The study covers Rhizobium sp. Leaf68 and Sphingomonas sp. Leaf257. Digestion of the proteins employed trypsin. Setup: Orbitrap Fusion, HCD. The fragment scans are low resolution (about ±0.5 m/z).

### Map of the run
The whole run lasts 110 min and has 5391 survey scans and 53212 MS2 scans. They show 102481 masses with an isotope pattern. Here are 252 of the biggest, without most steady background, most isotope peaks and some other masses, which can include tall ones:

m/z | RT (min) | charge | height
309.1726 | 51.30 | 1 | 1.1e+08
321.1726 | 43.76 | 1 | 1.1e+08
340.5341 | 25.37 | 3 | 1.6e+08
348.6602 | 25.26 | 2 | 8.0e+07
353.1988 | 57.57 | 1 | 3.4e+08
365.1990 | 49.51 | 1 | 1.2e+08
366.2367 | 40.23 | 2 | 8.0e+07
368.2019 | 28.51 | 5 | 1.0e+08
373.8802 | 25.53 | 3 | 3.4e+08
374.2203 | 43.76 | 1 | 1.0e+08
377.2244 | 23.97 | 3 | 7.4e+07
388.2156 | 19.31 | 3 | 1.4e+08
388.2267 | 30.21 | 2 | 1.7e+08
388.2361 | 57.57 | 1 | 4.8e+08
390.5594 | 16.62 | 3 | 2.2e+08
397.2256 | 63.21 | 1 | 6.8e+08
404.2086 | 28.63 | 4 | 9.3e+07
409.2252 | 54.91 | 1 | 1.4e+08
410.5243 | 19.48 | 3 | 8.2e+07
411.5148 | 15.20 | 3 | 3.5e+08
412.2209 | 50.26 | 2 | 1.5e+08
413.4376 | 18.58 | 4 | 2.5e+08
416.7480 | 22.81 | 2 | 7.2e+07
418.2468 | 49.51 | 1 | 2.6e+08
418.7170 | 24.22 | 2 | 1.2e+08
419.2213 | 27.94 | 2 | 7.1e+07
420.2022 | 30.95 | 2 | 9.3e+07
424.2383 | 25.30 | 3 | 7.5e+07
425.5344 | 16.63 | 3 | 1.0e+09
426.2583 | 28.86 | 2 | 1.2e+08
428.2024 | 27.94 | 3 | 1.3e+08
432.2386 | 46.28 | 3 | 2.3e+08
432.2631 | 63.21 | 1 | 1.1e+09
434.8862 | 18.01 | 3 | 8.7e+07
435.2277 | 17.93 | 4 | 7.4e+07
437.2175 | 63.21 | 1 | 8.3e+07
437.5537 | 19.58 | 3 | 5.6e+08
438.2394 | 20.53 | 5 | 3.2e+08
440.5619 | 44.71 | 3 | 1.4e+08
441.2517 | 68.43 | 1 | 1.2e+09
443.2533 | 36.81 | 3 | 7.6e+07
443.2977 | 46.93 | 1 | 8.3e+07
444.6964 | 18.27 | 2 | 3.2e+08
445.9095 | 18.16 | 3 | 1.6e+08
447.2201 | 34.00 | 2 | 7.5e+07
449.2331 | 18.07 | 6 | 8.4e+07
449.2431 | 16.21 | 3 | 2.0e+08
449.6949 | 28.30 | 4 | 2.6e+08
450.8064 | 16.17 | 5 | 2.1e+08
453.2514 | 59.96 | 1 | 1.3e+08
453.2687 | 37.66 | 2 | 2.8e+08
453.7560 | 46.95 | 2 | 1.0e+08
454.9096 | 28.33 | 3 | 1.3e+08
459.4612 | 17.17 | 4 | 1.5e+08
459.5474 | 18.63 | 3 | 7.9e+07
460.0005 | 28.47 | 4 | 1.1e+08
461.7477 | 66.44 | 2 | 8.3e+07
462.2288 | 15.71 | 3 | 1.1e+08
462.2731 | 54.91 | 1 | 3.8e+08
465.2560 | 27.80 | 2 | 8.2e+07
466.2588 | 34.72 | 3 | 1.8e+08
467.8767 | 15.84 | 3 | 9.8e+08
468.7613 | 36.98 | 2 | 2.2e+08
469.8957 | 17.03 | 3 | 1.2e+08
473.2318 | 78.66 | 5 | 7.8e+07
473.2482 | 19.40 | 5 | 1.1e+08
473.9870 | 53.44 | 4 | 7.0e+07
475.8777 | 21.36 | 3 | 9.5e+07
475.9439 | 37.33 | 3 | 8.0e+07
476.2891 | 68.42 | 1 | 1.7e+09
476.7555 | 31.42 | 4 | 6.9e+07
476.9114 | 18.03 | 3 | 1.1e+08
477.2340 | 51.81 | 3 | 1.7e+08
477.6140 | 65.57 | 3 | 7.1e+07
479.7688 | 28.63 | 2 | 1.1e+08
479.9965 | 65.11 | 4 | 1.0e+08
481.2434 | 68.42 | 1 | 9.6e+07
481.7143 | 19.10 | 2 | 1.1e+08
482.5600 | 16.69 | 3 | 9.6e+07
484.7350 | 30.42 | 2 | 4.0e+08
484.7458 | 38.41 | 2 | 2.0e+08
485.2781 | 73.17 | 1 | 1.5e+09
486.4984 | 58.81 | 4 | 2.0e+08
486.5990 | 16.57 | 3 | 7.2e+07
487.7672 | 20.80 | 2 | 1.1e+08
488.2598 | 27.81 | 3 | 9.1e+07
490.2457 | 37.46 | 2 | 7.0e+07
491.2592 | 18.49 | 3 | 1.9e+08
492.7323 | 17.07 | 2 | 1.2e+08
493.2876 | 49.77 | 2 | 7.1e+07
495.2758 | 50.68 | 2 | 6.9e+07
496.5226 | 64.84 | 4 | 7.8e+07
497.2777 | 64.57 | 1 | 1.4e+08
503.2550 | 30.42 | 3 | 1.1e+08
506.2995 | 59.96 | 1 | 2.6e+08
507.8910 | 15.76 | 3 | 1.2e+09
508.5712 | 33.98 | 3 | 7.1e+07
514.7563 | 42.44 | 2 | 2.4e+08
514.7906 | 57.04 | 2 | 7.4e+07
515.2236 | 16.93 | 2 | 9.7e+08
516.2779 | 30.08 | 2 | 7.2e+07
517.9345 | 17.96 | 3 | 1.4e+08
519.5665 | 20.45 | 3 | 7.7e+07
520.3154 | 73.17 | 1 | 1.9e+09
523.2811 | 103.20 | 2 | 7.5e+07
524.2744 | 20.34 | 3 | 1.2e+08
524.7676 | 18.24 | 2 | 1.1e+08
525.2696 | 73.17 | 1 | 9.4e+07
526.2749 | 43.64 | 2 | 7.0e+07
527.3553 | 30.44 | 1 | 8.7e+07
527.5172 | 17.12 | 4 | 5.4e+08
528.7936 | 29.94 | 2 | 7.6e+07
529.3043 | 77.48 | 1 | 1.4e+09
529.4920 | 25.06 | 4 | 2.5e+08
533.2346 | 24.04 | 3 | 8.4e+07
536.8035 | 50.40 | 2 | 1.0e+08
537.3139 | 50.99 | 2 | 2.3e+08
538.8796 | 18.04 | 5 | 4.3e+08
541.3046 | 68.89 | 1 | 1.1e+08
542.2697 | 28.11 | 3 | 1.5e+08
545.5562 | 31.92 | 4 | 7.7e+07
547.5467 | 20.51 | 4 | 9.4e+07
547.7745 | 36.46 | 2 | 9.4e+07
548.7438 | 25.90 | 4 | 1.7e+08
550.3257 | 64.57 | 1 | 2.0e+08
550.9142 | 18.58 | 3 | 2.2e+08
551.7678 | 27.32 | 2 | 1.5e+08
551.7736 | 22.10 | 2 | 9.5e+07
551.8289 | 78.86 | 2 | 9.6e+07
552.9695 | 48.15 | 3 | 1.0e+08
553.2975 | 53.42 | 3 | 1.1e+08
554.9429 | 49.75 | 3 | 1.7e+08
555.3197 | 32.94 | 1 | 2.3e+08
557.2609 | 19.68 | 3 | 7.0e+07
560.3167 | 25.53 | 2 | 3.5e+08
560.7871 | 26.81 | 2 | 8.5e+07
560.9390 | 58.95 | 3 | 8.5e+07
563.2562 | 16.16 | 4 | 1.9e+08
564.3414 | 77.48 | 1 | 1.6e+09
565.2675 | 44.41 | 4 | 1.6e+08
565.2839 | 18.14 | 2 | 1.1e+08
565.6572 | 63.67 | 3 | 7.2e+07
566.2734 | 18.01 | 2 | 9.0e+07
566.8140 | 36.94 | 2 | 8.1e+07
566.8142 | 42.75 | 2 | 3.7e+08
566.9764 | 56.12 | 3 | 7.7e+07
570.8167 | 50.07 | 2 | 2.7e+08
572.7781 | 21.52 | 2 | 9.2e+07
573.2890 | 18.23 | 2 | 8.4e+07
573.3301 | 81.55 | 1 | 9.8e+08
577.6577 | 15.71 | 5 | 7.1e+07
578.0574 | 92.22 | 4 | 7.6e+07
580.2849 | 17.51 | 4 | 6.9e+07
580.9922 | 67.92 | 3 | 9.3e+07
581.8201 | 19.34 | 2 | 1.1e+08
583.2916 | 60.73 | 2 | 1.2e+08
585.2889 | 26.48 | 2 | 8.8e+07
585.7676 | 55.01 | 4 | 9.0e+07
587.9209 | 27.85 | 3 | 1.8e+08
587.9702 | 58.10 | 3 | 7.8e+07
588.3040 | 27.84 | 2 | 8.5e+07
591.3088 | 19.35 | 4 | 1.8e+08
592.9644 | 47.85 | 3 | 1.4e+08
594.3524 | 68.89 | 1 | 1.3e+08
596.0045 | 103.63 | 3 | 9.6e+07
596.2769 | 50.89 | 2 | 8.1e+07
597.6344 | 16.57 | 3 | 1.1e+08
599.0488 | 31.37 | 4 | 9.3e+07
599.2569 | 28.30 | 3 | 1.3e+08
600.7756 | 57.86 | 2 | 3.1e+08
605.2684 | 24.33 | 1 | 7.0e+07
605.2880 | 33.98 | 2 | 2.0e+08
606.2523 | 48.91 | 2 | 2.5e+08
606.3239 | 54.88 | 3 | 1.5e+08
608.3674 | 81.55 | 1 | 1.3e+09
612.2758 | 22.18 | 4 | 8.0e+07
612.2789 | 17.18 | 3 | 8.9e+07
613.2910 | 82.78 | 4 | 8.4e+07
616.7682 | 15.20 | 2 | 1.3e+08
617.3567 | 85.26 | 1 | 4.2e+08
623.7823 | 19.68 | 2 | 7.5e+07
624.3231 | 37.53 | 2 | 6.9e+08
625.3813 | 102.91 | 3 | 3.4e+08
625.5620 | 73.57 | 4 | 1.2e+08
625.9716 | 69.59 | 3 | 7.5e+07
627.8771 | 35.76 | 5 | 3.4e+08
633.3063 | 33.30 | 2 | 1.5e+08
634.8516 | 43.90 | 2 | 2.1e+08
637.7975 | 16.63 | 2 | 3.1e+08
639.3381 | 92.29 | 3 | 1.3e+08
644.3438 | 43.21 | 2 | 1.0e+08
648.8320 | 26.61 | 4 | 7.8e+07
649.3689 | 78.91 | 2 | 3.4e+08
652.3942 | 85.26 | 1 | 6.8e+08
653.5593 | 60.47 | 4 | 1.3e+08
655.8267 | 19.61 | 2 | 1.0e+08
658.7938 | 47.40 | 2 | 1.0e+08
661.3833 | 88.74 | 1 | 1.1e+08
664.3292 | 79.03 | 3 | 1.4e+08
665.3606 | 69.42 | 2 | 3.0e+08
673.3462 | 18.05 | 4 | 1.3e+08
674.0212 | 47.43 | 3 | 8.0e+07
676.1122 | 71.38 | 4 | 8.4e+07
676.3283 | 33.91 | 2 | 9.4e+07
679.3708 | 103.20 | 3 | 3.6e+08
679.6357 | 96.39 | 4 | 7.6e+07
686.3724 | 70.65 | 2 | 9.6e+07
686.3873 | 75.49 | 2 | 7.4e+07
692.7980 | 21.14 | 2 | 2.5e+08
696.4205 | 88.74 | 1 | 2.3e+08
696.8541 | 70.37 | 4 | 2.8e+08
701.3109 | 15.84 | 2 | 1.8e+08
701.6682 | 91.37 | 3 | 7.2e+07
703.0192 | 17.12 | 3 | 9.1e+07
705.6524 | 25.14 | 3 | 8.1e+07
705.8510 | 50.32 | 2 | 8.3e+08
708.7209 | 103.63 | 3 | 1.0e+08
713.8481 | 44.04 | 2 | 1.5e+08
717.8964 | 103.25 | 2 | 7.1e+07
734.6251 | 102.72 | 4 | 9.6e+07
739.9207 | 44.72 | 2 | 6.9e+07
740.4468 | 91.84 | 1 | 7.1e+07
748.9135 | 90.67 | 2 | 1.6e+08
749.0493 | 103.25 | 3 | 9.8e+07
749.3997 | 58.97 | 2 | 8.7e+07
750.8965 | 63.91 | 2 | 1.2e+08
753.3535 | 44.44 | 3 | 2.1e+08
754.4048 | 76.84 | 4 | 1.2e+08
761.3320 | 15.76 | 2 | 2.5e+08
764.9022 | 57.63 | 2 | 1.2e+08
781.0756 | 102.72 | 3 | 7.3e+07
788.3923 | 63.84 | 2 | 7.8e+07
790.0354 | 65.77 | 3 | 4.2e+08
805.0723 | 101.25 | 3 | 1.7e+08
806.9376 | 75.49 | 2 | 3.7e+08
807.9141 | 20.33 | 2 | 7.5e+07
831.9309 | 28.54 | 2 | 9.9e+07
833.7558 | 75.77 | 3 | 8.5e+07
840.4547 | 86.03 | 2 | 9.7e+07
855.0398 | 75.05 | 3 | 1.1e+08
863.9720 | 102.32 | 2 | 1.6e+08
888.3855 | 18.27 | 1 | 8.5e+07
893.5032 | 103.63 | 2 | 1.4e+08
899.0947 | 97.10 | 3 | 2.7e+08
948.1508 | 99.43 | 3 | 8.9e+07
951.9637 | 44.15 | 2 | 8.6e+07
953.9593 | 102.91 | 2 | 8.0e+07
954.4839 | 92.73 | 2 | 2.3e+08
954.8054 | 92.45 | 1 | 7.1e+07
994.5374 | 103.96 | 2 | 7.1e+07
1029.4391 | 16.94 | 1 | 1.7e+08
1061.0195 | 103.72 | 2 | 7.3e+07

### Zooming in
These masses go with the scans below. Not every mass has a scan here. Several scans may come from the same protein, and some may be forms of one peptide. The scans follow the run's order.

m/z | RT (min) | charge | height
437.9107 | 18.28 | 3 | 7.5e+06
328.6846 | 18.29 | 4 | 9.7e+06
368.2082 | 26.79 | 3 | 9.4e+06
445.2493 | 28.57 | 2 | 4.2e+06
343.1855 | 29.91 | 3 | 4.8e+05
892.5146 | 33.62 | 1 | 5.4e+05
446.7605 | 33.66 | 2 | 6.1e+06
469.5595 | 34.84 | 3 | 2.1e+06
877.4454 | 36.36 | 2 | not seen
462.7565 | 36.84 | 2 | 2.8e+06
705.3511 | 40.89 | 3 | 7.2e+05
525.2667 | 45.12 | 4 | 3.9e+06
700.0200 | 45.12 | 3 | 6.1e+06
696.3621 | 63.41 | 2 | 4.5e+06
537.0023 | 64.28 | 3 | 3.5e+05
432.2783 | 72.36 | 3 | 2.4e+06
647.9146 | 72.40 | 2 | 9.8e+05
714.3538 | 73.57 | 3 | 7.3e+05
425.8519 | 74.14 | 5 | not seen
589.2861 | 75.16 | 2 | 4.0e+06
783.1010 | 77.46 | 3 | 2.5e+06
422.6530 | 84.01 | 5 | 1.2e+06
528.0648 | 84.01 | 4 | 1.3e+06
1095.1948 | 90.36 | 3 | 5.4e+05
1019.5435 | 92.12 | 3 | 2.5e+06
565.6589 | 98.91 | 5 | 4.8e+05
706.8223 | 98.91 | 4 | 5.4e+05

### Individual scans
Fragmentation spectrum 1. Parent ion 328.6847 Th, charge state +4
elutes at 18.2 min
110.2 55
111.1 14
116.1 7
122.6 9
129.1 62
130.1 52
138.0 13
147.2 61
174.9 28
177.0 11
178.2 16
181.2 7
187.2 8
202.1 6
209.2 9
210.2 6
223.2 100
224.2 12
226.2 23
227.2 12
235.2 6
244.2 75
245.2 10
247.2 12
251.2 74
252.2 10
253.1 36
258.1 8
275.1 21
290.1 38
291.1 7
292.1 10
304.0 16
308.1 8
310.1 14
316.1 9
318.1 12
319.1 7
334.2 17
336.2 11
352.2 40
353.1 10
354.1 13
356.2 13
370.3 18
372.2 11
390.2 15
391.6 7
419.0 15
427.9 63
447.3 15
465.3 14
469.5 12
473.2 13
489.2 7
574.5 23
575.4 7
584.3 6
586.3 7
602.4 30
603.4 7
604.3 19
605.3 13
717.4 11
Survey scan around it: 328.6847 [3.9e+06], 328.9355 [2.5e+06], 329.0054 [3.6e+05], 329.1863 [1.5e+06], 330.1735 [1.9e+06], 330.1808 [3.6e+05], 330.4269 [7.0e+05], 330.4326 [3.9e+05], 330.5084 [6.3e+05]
Putative peptide: HITIHHDTIPK
Confidence: 0.99
Protein: Alpha/beta hydrolase (HKX05_01415, A0A147I027, Sphingomonas sanguinis)
Marked peaks: 110.2 immonium H | 122.6 y2 2+ | 129.1 y1-H2O | 147.2 y1 | 223.2 a2 | 226.2 y2-H2O | 244.2 y2 | 251.2 b2 | 334.2 b3-H2O | 352.2 b3 | 353.1 b3 isotope | 370.3 b6 2+ | 427.9 b7 2+ | 447.3 b4-H2O | 465.3 b4 | 584.3 b5-H2O | 602.4 b5 | 603.4 b5 isotope

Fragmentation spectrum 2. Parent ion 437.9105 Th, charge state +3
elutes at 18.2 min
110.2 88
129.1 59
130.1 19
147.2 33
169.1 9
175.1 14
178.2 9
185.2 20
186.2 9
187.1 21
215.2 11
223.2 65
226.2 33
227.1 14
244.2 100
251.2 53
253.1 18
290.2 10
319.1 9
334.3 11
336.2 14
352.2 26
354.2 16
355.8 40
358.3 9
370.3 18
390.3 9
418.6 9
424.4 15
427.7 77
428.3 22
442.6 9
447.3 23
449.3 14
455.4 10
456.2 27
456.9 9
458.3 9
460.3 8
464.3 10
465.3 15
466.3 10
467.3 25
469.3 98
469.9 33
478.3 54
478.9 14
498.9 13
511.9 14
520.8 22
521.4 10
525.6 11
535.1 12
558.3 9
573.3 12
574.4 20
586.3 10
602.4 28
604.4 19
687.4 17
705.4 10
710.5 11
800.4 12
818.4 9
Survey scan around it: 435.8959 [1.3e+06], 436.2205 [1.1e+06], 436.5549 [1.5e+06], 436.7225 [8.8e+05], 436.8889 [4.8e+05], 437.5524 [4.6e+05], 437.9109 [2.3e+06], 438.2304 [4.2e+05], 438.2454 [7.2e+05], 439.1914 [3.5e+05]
The same neutral mass as scan 1, in a different charge state and at about the same time. Shared peaks include that scan's b2, b3, b4, b5, b6 2+, b7 2+, y1 and y2.
Putative peptide: HITIHHDTIPK
Confidence: 0.99
Protein: Alpha/beta hydrolase (HKX05_01415, A0A147I027, Sphingomonas sanguinis)
Marked peaks: 110.2 immonium H | 129.1 y1-H2O | 147.2 y1 | 223.2 a2 | 226.2 y2-H2O | 244.2 y2 | 251.2 b2 | 352.2 b3 | 355.8 y6 2+ | 370.3 b6 2+ | 424.4 y7 2+ | 427.7 b7 2+ | 447.3 b4-H2O | 458.3 y4 | 465.3 b4 | 469.3 b8-H2O 2+ | 478.3 b8 2+ | 535.1 b9 2+ | 573.3 y5 | 602.4 b5 | 710.5 y6

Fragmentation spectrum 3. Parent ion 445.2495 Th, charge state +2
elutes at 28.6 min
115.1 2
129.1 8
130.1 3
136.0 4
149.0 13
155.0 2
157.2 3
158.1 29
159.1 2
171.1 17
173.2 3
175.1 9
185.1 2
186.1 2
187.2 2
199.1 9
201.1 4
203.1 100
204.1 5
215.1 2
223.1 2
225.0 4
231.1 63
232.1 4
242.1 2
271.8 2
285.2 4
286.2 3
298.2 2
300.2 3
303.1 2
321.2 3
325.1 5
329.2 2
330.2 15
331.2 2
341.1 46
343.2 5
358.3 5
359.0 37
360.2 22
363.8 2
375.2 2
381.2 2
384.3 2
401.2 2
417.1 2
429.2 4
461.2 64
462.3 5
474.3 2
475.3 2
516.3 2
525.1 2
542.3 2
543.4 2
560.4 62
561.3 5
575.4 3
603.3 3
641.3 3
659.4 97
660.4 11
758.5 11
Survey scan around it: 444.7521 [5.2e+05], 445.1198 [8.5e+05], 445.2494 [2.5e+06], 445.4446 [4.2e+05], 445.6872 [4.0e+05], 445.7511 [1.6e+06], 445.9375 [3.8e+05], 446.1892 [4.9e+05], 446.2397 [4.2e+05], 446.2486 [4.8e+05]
Putative peptide: MVVVTGAGR
Confidence: 0.99
Protein: Bifunctional protein GlmU (glmU, A0ABU5LKS4, Sphingomonas sanguinis)
Marked peaks: 158.1 y1-NH3 | 175.1 y1 | 203.1 a2 | 215.1 y2-NH3 | 231.1 b2 | 232.1 y2 | 285.2 y3-H2O | 330.2 b3 | 343.2 y4-NH3 | 360.2 y4 | 429.2 b4 | 461.2 y5 | 462.3 y5 isotope | 542.3 y6-H2O | 543.4 y6-NH3 | 560.4 y6 | 561.3 y6 isotope | 659.4 y7 | 660.4 y7 isotope | 758.5 y8

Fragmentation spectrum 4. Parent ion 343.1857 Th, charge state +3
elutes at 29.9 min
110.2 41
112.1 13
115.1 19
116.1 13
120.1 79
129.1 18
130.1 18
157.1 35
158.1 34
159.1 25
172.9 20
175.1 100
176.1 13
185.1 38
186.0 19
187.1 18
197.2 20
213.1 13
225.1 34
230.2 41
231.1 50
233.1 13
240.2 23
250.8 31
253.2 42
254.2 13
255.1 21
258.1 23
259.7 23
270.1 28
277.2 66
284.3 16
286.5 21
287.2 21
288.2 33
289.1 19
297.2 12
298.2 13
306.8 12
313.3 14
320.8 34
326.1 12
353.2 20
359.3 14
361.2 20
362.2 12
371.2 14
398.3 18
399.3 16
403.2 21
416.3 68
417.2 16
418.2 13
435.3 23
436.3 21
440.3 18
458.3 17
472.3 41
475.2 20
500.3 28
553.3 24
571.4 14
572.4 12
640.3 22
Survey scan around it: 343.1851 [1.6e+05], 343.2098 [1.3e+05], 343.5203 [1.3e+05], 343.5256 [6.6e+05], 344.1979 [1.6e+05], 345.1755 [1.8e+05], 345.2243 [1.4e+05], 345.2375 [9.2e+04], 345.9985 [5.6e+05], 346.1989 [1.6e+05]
Putative peptide: none found

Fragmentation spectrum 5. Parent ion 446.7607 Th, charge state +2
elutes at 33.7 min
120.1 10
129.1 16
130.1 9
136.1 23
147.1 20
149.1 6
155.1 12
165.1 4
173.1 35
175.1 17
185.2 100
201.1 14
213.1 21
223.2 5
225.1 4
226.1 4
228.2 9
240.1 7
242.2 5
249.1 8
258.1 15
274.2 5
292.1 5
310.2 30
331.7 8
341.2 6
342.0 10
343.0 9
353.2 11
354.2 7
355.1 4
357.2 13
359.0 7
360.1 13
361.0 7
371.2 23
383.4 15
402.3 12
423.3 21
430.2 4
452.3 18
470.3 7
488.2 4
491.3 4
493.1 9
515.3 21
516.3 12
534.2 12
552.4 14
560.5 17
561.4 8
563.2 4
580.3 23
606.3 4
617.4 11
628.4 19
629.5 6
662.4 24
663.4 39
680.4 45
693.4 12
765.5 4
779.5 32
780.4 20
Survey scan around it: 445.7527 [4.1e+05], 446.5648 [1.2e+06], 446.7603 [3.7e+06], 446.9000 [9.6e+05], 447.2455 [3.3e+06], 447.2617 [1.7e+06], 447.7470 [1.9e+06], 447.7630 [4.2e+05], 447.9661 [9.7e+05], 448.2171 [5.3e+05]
Putative peptide: IVQELYK
Confidence: 0.95
Protein: Alpha/beta hydrolase (HKX05_01415, A0A147I027, Sphingomonas sanguinis)
Marked peaks: 129.1 y1-H2O | 136.1 immonium Y | 147.1 y1 | 185.2 a2 | 213.1 b2 | 292.1 y2-H2O | 310.2 y2 | 423.3 y3 | 452.3 b4-H2O | 470.3 b4 | 552.4 y4 | 662.4 y5-H2O | 663.4 y5-NH3 | 680.4 y5 | 779.5 y6 | 780.4 y6 isotope

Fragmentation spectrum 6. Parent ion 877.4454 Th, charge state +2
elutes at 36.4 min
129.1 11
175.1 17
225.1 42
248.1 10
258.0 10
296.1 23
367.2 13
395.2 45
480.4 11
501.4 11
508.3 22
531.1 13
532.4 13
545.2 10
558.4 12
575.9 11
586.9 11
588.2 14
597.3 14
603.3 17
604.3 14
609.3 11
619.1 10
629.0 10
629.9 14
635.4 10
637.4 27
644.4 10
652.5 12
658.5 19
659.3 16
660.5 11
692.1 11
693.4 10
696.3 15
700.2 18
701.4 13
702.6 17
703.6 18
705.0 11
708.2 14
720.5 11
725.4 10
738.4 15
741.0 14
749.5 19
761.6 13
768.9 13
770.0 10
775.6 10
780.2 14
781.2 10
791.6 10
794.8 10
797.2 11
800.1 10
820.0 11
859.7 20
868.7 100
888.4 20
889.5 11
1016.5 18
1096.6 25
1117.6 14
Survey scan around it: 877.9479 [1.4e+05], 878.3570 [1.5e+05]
Putative peptide: HSAVIETGAGEVAGVNSR
Confidence: 0.99
Protein: Bifunctional protein GlmU (glmU, A0ABU5LKS4, Sphingomonas sanguinis)
Marked peaks: 175.1 y1 | 225.1 b2 | 296.1 b3 | 367.2 a4 | 395.2 b4 | 480.4 y10 2+ or a5 | 508.3 b5 | 532.4 y5 | 603.3 y6 | 609.3 a6 | 637.4 b6 | 738.4 b7 | 868.7 precursor-H2O 2+ | 888.4 y9 | 889.5 y9 isotope | 1016.5 y11 | 1117.6 y12

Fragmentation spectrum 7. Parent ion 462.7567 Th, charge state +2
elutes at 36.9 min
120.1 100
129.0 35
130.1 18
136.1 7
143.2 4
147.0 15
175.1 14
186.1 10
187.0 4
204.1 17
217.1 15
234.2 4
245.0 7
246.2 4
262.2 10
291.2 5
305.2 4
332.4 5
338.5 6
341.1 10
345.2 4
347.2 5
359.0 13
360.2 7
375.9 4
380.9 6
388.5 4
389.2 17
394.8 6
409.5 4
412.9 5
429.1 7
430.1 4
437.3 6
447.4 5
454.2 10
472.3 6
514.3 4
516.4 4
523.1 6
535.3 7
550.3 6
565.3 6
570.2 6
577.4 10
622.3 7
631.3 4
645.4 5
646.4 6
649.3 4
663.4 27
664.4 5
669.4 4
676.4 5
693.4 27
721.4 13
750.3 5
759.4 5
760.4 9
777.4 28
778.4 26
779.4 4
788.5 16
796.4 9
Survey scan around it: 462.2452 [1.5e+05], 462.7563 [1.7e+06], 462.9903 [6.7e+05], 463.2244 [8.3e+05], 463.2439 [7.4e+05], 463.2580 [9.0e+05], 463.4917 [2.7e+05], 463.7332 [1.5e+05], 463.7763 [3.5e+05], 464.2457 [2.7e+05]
Putative peptide: FNFRGVGK
Confidence: 0.99
Protein: Alpha/beta hydrolase (HKX05_01415, A0A147I027, Sphingomonas sanguinis)
Marked peaks: 129.0 y1-H2O | 147.0 y1 | 186.1 y2-H2O | 204.1 y2 | 234.2 a2 | 245.0 b2-NH3 | 262.2 b2 | 389.2 y7 2+ | 516.4 y5 | 565.3 b4 | 622.3 b5 | 646.4 y6-NH3 | 663.4 y6 | 664.4 y6 isotope | 693.4 a6 | 721.4 b6 | 759.4 y7-H2O | 760.4 b7-H2O or y7-NH3 | 777.4 y7 | 778.4 b7 | 779.4 b7 isotope

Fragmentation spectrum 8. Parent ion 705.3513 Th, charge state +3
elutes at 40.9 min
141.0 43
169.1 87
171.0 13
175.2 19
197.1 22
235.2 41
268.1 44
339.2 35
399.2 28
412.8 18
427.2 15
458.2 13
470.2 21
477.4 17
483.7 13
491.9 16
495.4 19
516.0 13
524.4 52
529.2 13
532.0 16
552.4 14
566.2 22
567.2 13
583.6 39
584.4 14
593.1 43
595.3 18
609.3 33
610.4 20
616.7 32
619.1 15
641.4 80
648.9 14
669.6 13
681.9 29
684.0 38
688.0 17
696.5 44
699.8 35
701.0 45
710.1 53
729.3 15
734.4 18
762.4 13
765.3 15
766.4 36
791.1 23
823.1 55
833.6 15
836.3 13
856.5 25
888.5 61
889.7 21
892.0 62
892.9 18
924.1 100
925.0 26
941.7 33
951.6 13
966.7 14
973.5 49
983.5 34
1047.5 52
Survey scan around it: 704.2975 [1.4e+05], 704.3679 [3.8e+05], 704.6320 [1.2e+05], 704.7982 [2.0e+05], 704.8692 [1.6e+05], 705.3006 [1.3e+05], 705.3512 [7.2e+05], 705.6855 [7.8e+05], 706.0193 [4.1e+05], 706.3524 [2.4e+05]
Putative peptide: APVAMILHPHPNAGGTM[Oxidation]NNR
Confidence: 0.99
Protein: Alpha/beta hydrolase (HKX05_01415, A0A147I027, Sphingomonas sanguinis)
Marked peaks: 141.0 a2 | 169.1 b2 | 175.2 y1 | 268.1 b3 | 339.2 b4 | 470.2 b5 | 524.4 y10 2+ | 593.1 y11 2+ | 609.3 b18 3+ | 616.7 y17 3+ | 641.4 y12 2+ | 681.9 y19 3+ | 696.5 b7 | 710.1 y13 2+ | 765.3 y7 | 766.4 y14 2+ | 823.1 y15 2+ | 833.6 b8 | 836.3 y8 | 856.5 b17 2+ | 888.5 y16 2+ | 924.1 y17 2+ | 973.5 y18 2+ | 1047.5 y10

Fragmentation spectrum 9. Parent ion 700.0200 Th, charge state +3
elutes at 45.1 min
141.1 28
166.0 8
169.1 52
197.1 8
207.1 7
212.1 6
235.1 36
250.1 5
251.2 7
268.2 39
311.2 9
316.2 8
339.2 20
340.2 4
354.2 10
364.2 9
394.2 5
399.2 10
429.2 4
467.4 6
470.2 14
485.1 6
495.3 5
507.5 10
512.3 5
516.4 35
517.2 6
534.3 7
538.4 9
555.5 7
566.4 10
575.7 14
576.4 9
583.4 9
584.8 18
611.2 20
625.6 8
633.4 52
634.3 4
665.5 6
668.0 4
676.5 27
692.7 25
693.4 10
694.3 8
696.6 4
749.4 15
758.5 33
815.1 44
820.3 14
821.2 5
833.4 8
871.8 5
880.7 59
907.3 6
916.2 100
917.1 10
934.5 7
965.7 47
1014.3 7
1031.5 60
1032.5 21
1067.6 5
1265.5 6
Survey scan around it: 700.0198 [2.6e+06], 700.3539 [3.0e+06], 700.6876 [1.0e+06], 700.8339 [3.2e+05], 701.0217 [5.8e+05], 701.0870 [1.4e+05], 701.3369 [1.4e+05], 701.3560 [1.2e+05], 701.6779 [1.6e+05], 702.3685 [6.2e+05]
Compared with scan 8, this peptide measures about 15.99 Da lighter. Shared peaks include that scan's b2, b3, b4, b5 and b8. Moved by the same mass, divided by the ion's charge: scan 8's y7 to 749.4, y8 to 820.3, y10 to 1031.5, y10 2+ to 516.4, y11 2+ to 584.8.
Putative peptide: APVAMILHPHPNAGGTMNNR
Confidence: 0.99
Protein: Alpha/beta hydrolase (HKX05_01415, A0A147I027, Sphingomonas sanguinis)
Marked peaks: 141.1 a2 | 169.1 b2 | 250.1 b3-H2O | 268.2 b3 | 311.2 a4 | 339.2 b4 | 470.2 b5 | 507.5 y10-H2O 2+ | 516.4 y10 2+ | 575.7 y11-H2O 2+ | 583.4 b6 | 584.8 y11 2+ | 611.2 y17 3+ | 633.4 y12 2+ | 676.5 y19 3+ | 692.7 y13-H2O 2+ | 749.4 y7 | 758.5 y14 2+ | 815.1 y15 2+ | 820.3 y8 | 821.2 y8 isotope | 833.4 b8 | 880.7 y16 2+ | 916.2 y17 2+ | 934.5 y9 | 965.7 y18 2+ | 1031.5 y10 | 1032.5 y10 isotope | 1067.6 b10 | 1265.5 y12

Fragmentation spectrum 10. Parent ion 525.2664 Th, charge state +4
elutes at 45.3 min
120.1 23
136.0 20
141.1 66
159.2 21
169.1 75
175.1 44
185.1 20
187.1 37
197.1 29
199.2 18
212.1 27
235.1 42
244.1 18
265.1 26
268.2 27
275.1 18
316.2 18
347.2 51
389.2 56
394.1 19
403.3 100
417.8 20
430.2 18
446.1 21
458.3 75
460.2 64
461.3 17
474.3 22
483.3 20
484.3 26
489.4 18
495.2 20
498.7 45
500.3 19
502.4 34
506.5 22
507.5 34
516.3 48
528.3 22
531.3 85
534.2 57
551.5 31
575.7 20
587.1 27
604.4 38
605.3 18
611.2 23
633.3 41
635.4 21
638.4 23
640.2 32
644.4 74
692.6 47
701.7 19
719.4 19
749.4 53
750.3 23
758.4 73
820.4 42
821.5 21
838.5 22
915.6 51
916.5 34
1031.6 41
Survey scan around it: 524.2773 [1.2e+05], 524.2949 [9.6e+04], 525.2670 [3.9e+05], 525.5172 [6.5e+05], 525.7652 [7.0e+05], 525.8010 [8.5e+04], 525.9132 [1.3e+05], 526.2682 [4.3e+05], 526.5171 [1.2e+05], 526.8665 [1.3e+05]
Same neutral mass as scan 9, in a different charge state and at about the same time. The peaks in common include that scan's b3, y7, y8, y10, y10 2+, y12 2+, y14 2+ and y17 3+.
Putative peptide: APVAMILHPHPNAGGTMNNR
Confidence: 0.99
Protein: Alpha/beta hydrolase (HKX05_01415, A0A147I027, Sphingomonas sanguinis)
Marked peaks: 169.1 b2 | 175.1 y1 | 268.2 b3 | 389.2 b11 3+ | 403.3 y3 | 516.3 y10 2+ | 534.2 y4 or b10 2+ | 611.2 y17 3+ | 633.3 y12 2+ | 635.4 y5 | 640.2 b12 2+ | 644.4 y18 3+ | 692.6 y6 | 749.4 y7 | 750.3 y7 isotope | 758.4 y14 2+ | 820.4 y8 | 821.5 y8 isotope | 1031.6 y10

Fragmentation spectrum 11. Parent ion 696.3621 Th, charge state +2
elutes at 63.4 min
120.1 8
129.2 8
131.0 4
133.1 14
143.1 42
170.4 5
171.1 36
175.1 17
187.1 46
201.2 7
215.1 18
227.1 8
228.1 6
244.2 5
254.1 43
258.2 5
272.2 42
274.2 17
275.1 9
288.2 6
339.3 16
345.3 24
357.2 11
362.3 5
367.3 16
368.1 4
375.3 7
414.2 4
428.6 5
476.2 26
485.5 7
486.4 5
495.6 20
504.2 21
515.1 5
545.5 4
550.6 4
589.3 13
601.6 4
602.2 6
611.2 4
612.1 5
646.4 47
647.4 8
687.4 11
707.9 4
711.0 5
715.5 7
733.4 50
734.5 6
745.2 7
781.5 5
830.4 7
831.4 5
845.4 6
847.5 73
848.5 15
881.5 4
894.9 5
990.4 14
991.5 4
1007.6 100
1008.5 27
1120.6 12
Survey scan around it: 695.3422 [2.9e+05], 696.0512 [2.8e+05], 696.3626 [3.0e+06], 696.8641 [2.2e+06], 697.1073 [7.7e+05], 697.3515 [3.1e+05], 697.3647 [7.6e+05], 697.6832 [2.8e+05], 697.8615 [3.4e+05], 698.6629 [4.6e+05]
Putative peptide: AVTLC[Carbamidomethyl]NSGLMAVR
Confidence: 0.99
Protein: Bifunctional protein GlmU (glmU, A0ABU5LKS4, Sphingomonas sanguinis)
Marked peaks: 143.1 a2 | 171.1 b2 | 175.1 y1 | 244.2 a3 | 254.1 b3-H2O | 272.2 b3 | 274.2 y2 | 345.3 y3 | 357.2 a4 | 367.3 b4-H2O or y7 2+ | 476.2 y4 | 504.2 y9 2+ | 589.3 y5 | 646.4 y6 | 647.4 y6 isotope | 687.4 precursor-H2O 2+ | 715.5 y7-H2O | 733.4 y7 | 734.5 y7 isotope | 830.4 y8-NH3 | 847.5 y8 | 848.5 y8 isotope | 990.4 y9-NH3 | 991.5 y9-NH3 isotope | 1007.6 y9 | 1008.5 y9 isotope | 1120.6 y10

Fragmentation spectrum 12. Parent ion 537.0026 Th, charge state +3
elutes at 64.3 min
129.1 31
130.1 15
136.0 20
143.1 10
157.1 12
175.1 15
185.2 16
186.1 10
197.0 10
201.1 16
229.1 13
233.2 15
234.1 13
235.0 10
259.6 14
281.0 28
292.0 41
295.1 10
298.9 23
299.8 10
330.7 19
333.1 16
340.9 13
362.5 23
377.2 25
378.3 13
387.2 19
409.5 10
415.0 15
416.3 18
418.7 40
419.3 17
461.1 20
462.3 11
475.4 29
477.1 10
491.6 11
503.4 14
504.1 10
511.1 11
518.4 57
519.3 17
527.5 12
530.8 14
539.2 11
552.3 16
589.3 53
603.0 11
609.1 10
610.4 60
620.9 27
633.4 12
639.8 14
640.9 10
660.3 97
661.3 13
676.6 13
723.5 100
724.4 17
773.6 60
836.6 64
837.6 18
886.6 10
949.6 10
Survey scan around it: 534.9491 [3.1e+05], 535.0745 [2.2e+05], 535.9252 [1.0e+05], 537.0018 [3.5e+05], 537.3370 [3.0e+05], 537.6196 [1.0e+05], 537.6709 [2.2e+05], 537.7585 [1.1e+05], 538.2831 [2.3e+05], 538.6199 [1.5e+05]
Putative peptide: TRPIAAIILAAGKGTR
Confidence: 0.99
Protein: Bifunctional protein GlmU (glmU, A0ABU5LKS4, Sphingomonas sanguinis)
Marked peaks: 157.1 y1-H2O | 175.1 y1 | 330.7 y7 2+ | 333.1 y3 | 362.5 b7 2+ | 387.2 y8 2+ | 418.7 b8 2+ | 475.4 b9 2+ | 511.1 b10 2+ | 518.4 y5 | 519.3 y5 isotope | 539.2 b5 | 589.3 y6 | 610.4 b6 | 660.3 y7 | 661.3 y7 isotope | 676.6 y14 2+ | 723.5 b7 | 724.4 b7 isotope | 773.6 y8 | 836.6 b8 | 837.6 b8 isotope | 886.6 y9 | 949.6 b9

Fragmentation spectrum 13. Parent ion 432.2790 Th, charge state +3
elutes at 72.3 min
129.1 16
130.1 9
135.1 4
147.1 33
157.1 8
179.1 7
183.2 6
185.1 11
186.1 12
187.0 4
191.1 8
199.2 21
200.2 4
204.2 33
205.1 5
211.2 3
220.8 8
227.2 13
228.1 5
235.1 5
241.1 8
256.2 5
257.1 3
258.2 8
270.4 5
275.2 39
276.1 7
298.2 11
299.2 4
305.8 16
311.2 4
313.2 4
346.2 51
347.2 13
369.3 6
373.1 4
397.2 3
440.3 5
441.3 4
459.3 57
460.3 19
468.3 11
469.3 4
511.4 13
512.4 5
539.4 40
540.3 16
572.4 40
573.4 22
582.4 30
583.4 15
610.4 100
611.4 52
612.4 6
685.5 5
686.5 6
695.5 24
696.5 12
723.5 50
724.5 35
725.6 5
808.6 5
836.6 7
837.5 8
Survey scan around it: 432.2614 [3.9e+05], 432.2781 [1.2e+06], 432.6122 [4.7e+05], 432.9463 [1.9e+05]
Relative to scan 12, the neutral mass is about 314.17 Da lighter. Shared peaks include scan 12's b5, b6, b7 and b8. Moved by the same mass: that scan's y5 to 204.2 (y2 here), y6 to 275.2 (y3 here), y7 to 346.2 (y4 here), y8 to 459.3 (y5 here), y9 to 572.4 (y6 here).
Putative peptide: TRPIAAIILAAGK
Confidence: 0.99
Protein: Bifunctional protein GlmU (glmU, A0ABU5LKS4, Sphingomonas sanguinis)
Marked peaks: 129.1 y1-H2O | 147.1 y1 | 186.1 y2-H2O | 204.2 y2 | 241.1 b2-NH3 | 275.2 y3 | 305.8 b6 2+ | 346.2 y4 | 440.3 a4 | 459.3 y5 | 460.3 y5 isotope | 468.3 b4 | 469.3 b4 isotope | 539.4 b5 | 540.3 b5 isotope | 572.4 y6 | 610.4 b6 | 611.4 b6 isotope | 685.5 y7 | 723.5 b7 | 836.6 b8

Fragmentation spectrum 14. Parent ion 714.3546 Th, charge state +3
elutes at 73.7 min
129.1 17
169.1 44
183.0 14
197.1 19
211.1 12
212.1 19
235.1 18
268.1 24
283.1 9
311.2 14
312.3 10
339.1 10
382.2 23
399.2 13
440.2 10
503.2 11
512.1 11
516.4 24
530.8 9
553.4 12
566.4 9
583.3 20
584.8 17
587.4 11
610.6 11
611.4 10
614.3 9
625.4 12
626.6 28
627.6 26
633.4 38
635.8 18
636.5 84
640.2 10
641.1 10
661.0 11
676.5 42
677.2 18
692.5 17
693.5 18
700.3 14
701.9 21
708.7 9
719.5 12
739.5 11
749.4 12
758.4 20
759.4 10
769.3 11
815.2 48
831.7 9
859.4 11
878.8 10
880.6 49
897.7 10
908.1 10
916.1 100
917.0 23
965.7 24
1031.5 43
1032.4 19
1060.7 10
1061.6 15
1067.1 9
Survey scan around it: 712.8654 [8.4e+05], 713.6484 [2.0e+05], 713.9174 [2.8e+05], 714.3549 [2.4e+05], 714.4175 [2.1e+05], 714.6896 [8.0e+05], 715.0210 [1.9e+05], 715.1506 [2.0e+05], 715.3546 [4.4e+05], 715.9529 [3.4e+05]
Against scan 9, the neutral mass is about 43.00 Da heavier. Recurring here: that scan's y11 2+, y12 2+, y14 2+, y15 2+, y16 2+, y17 2+, y18 2+ and y19 3+. Moved by the same mass: that scan's b2 to 212.1, b3 to 311.2, b4 to 382.2.
Putative peptide: [Carbamyl]-APVAMILHPHPNAGGTMNNR
Confidence: 0.75
Protein: Alpha/beta hydrolase (HKX05_01415, A0A147I027, Sphingomonas sanguinis), if the peptide is right
Marked peaks: 212.1 b2 | 283.1 a3 | 311.2 b3 | 382.2 b4 | 516.4 y10 2+ | 584.8 y11 2+ | 633.4 y12 2+ | 676.5 y19 3+ | 701.9 y13 2+ | 708.7 precursor-H2O 3+ | 739.5 b7 | 749.4 y7 | 758.4 y14 2+ | 815.2 y15 2+ | 880.6 y16 2+ | 916.1 y17 2+ | 965.7 y18 2+ | 1031.5 y10 | 1032.4 y10 isotope

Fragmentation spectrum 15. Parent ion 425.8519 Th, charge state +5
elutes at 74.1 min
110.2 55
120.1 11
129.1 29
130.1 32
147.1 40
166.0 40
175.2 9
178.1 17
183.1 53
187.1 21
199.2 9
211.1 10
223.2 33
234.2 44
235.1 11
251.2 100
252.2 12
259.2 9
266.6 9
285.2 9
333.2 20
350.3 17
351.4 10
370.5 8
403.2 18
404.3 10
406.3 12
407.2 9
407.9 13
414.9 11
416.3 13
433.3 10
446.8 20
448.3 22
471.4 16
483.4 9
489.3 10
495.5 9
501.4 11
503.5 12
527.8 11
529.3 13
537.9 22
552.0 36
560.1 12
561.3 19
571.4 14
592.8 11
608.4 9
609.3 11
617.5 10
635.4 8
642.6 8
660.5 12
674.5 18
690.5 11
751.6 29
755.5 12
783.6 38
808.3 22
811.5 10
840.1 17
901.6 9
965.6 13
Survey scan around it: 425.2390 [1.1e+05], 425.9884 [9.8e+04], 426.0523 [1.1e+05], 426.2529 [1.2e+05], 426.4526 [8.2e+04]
Putative peptide: VLHPIAGRPM[Oxidation]LLHLIDSVK
Confidence: 0.99
Protein: a variant or close relative of Bifunctional protein GlmU (glmU, A0ABU5LKS4, Sphingomonas sanguinis)
Marked peaks: 110.2 immonium H | 129.1 y1-H2O | 130.1 y1-NH3 | 147.1 y1 | 333.2 y3 | 350.3 b3 | 406.3 y7 2+ | 448.3 y4 | 471.4 b9 2+ | 561.3 y5 | 674.5 y6 | 783.6 y14 2+ | 811.5 y7 | 840.1 y15 2+

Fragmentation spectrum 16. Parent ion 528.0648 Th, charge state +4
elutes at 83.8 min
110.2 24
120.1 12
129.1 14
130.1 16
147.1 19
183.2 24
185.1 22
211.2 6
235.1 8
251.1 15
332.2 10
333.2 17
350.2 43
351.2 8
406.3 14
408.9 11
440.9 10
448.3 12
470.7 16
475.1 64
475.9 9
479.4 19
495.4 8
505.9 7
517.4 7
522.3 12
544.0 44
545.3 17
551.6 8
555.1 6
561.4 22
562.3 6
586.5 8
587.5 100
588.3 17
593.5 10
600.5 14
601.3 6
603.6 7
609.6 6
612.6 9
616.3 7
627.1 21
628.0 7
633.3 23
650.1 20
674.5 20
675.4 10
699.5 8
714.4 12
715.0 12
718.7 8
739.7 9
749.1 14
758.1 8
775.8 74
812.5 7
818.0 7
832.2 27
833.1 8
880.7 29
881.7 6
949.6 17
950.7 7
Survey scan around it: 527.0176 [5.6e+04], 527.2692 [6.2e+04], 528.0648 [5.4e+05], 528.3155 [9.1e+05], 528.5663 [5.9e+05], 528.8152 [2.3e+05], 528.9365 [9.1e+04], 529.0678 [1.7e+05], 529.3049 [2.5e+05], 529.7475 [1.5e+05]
Against scan 15, the neutral mass is about 15.99 Da lighter. Shared peaks include that scan's b3, y1, y3, y4, y5, y6 and y7 2+. Shifted by that mass, divided by the ion's charge: that scan's y14 2+ to 775.8, y15 2+ to 832.2.
Putative peptide: VLHPIAGRPMLLHLIDSVK
Confidence: 0.99
Protein: a variant or close relative of Bifunctional protein GlmU (glmU, A0ABU5LKS4, Sphingomonas sanguinis)
Marked peaks: 110.2 immonium H | 129.1 y1-H2O | 130.1 y1-NH3 | 147.1 y1 | 185.1 a2 | 332.2 b3-H2O | 333.2 y3 | 350.2 b3 | 351.2 b3 isotope | 406.3 y7 2+ | 448.3 y4 | 561.4 y5 | 562.3 y5 isotope | 587.5 y16 3+ | 593.5 b11 2+ | 633.3 y11 2+ or y17 3+ | 650.1 b12 2+ | 674.5 y6 | 675.4 y6 isotope | 718.7 b13 2+ | 775.8 y14 2+ | 832.2 y15 2+ | 880.7 y16 2+

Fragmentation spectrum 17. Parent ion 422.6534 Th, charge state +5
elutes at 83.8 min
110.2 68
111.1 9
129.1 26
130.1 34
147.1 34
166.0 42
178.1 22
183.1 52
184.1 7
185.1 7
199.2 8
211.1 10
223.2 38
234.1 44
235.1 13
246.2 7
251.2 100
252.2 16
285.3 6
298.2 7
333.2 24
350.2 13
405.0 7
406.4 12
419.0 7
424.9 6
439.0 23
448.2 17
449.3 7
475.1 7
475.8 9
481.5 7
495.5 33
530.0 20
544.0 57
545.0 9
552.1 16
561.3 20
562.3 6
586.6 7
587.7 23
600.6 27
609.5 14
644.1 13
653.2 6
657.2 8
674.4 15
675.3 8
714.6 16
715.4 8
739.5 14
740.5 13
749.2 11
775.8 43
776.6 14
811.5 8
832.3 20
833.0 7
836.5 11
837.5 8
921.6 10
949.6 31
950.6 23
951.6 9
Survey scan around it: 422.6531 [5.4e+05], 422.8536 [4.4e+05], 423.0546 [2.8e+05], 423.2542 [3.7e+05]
The same neutral mass as scan 16, in a different charge state and at about the same time. Recurring here: that scan's y1, y3, y4, y5, y6, y7 2+, y14 2+ and y15 2+.
Putative peptide: VLHPIAGRPMLLHLIDSVK
Confidence: 0.99
Protein: a variant or close relative of Bifunctional protein GlmU (glmU, A0ABU5LKS4, Sphingomonas sanguinis)
Marked peaks: 110.2 immonium H | 129.1 y1-H2O | 147.1 y1 | 246.2 y2 | 333.2 y3 | 350.2 b3 | 406.4 y7 2+ | 448.2 y4 | 449.3 y4 isotope | 561.3 y5 | 562.3 y5 isotope | 674.4 y6 | 675.3 y6 isotope | 775.8 y14 2+ | 811.5 y7 | 832.3 y15 2+

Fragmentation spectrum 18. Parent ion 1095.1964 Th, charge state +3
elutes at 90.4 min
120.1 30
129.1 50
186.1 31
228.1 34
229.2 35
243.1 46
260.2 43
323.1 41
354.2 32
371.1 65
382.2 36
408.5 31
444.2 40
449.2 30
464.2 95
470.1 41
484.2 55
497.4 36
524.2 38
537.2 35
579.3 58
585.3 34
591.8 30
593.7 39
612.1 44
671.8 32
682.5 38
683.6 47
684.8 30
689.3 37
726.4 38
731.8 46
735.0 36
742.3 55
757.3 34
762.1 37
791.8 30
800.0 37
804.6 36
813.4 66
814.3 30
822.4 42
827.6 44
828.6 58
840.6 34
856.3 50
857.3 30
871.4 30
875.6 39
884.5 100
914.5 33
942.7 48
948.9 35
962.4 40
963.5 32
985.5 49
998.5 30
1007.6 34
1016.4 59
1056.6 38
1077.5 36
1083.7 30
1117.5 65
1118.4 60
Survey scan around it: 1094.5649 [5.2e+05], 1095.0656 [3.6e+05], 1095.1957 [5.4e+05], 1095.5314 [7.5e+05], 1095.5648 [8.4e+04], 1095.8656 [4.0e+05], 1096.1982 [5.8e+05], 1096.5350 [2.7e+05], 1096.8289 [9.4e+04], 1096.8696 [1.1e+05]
Putative peptide: ANHLTYLGDAEVGAGANIGAGTITC[Carbamidomethyl]NYDGFLK
Confidence: 0.99
Protein: Bifunctional protein GlmU (glmU, A0ABU5LKS4, Sphingomonas sanguinis)
Marked peaks: 120.1 immonium F | 129.1 y1-H2O | 186.1 b2 | 260.2 y2 | 323.1 b3 | 464.2 y4 | 537.2 b5 | 579.3 y5 | 742.3 y6 | 813.4 b7 | 814.3 b7 isotope | 856.3 y7 | 857.3 y7 isotope | 884.5 b18 2+ | 948.9 b20 2+ | 985.5 b9 | 998.5 y8-H2O | 1016.4 y8 | 1083.7 b23 2+ | 1117.5 y9

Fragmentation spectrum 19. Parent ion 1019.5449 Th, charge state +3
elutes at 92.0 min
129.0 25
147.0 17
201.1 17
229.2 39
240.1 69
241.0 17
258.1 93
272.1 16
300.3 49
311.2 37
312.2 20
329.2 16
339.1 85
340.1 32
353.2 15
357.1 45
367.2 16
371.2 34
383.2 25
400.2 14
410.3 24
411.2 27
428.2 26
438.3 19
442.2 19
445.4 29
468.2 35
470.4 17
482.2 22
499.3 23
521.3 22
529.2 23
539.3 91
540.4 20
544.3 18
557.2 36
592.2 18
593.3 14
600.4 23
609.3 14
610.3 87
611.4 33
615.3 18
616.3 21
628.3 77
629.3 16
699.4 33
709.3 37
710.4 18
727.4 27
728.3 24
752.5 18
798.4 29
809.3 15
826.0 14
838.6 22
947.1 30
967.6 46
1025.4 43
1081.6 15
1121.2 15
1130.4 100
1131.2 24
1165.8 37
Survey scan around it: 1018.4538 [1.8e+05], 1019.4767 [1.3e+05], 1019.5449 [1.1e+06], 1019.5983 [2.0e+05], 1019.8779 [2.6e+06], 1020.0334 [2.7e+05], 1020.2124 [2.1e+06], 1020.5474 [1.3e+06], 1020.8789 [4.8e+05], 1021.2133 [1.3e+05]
Putative peptide: EQVEAAVAPLGVATALQAEQLGTGHAVAQAR
Confidence: 0.99
Protein: Bifunctional protein GlmU (glmU, A0ABU5LKS4, Sphingomonas sanguinis)
Marked peaks: 240.1 b2-H2O | 258.1 b2 | 329.2 a3 | 339.1 b3-H2O | 357.1 b3 | 428.2 y4-NH3 | 445.4 y4 | 468.2 b4-H2O | 539.3 b5-H2O | 540.4 b5-H2O isotope | 544.3 y5 | 557.2 b5 | 610.3 b6-H2O | 611.4 b6-H2O isotope | 615.3 y6 | 628.3 b6 | 629.3 b6 isotope | 709.3 b7-H2O | 710.4 b7-H2O isotope | 727.4 b7 | 752.5 y7 | 798.4 b8 | 809.3 y8 | 947.1 y19 2+ | 967.6 y10 | 1025.4 y21 2+ | 1081.6 y22 2+ | 1121.2 y23-H2O 2+ | 1130.4 y23 2+ | 1165.8 y24 2+

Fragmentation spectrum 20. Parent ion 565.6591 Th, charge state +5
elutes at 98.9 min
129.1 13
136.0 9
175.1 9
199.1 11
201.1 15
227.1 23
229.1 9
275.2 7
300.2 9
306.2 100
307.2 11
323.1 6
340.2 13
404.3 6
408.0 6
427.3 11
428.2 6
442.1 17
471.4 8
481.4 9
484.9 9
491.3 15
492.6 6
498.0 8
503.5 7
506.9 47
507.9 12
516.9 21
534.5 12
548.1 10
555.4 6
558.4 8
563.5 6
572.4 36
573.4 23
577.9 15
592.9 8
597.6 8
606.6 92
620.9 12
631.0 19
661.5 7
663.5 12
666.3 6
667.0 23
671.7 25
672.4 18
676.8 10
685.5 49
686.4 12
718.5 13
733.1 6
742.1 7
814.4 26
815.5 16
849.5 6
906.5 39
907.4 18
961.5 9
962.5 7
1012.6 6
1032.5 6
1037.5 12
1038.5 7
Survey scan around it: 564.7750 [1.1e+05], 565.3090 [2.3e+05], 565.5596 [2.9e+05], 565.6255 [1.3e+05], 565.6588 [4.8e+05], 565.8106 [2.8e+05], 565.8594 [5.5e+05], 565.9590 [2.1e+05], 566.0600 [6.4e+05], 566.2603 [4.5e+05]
Putative peptide: ANHFFEHEMPELMGSVDRYLDMR
Confidence: 0.99
Protein: Alpha/beta hydrolase (HKX05_01415, A0A147I027, Sphingomonas sanguinis)
Marked peaks: 136.0 immonium Y | 175.1 y1 | 306.2 y2 | 323.1 b3 | 404.3 y3-NH3 | 427.3 y6 2+ | 442.1 b7 2+ or a4 | 484.9 y7 2+ | 506.9 b8 2+ | 534.5 y4 or y8 2+ | 572.4 b9 2+ | 577.9 y9 2+ | 606.6 y10 2+ | 620.9 b10 2+ | 671.7 y11 2+ | 685.5 b11 2+ | 742.1 b12 2+ | 906.5 y15 2+ | 1012.6 b8

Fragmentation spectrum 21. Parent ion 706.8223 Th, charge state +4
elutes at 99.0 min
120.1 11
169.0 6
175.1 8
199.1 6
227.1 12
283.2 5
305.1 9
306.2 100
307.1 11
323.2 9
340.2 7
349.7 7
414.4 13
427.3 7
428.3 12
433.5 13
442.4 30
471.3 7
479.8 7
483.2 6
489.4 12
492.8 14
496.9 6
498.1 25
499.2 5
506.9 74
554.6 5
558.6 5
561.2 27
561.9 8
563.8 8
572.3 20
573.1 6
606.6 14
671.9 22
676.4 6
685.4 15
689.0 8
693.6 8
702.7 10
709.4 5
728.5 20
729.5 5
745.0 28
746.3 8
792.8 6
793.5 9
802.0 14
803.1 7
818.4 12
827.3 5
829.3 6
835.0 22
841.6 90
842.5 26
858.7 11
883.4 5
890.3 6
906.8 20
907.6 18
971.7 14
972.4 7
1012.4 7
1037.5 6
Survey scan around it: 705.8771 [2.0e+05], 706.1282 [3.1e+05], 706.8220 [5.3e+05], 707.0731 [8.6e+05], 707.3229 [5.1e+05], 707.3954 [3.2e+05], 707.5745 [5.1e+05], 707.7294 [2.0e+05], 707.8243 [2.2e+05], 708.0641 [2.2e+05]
Same neutral mass as scan 20, at another charge and at about the same time. Recurring here: scan 20's b9 2+, b11 2+, y1, y2, y6 2+, y10 2+, y11 2+ and y15 2+.
Putative peptide: ANHFFEHEMPELMGSVDRYLDMR
Confidence: 0.99
Protein: Alpha/beta hydrolase (HKX05_01415, A0A147I027, Sphingomonas sanguinis)
Marked peaks: 120.1 immonium F | 169.0 b2-NH3 | 175.1 y1 | 305.1 b3-H2O | 306.2 y2 | 323.2 b3 | 427.3 y6 2+ | 442.4 b7 2+ | 506.9 b8 2+ | 572.3 b9 2+ | 606.6 y10 2+ | 671.9 y11 2+ | 676.4 b11-H2O 2+ | 685.4 b11 2+ | 702.7 precursor-H2O 4+ | 728.5 y12 2+ | 746.3 b6 | 841.6 y14 2+ | 883.4 b7 | 906.8 y15 2+ | 971.7 y16 2+ | 1012.4 b8

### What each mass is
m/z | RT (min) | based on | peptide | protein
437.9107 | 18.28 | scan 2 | HITIHHDTIPK | Alpha/beta hydrolase (A0A147I027)
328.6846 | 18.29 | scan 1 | HITIHHDTIPK | Alpha/beta hydrolase (A0A147I027)
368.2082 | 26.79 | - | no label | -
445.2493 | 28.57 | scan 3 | MVVVTGAGR | glmU
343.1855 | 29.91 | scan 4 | no label | -
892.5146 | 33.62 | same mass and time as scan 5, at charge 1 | IVQELYK | Alpha/beta hydrolase (A0A147I027)
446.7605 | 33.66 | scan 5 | IVQELYK | Alpha/beta hydrolase (A0A147I027)
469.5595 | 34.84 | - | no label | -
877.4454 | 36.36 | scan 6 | HSAVIETGAGEVAGVNSR | glmU
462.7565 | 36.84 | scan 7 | FNFRGVGK | Alpha/beta hydrolase (A0A147I027)
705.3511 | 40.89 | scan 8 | APVAMILHPHPNAGGTM[Oxidation]NNR | Alpha/beta hydrolase (A0A147I027)
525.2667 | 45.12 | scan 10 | APVAMILHPHPNAGGTMNNR | Alpha/beta hydrolase (A0A147I027)
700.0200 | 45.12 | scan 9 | APVAMILHPHPNAGGTMNNR | Alpha/beta hydrolase (A0A147I027)
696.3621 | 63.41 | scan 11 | AVTLC[Carbamidomethyl]NSGLMAVR | glmU
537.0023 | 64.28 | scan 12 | TRPIAAIILAAGKGTR | glmU
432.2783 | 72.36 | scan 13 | TRPIAAIILAAGK | glmU
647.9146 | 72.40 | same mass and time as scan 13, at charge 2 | TRPIAAIILAAGK | glmU
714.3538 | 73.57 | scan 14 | [Carbamyl]-APVAMILHPHPNAGGTMNNR (uncertain) | Alpha/beta hydrolase (A0A147I027), if the peptide is right
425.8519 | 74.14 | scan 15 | VLHPIAGRPM[Oxidation]LLHLIDSVK | a variant or close relative of glmU
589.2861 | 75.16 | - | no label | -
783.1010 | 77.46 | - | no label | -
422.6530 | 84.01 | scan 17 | VLHPIAGRPMLLHLIDSVK | a variant or close relative of glmU
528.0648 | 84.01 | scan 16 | VLHPIAGRPMLLHLIDSVK | a variant or close relative of glmU
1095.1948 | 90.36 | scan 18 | ANHLTYLGDAEVGAGANIGAGTITC[Carbamidomethyl]NYDGFLK | glmU
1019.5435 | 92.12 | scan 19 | EQVEAAVAPLGVATALQAEQLGTGHAVAQAR | glmU
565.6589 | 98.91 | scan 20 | ANHFFEHEMPELMGSVDRYLDMR | Alpha/beta hydrolase (A0A147I027)
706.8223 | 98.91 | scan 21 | ANHFFEHEMPELMGSVDRYLDMR | Alpha/beta hydrolase (A0A147I027)

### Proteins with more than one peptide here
- Scans 1, 2, 5, 7, 8, 9, 10, 20 and 21: 5 peptides of Alpha/beta hydrolase (HKX05_01415, A0A147I027, Sphingomonas sanguinis). These scans cover residues 25-51, 63-70 and 177-210 of its 218 residues. Scan 14 may belong here too.
- Scans 3, 6, 11, 12, 13, 15, 16, 17, 18 and 19: 8 peptides of Bifunctional protein GlmU (glmU, A0ABU5LKS4, Sphingomonas sanguinis) or of its close relatives.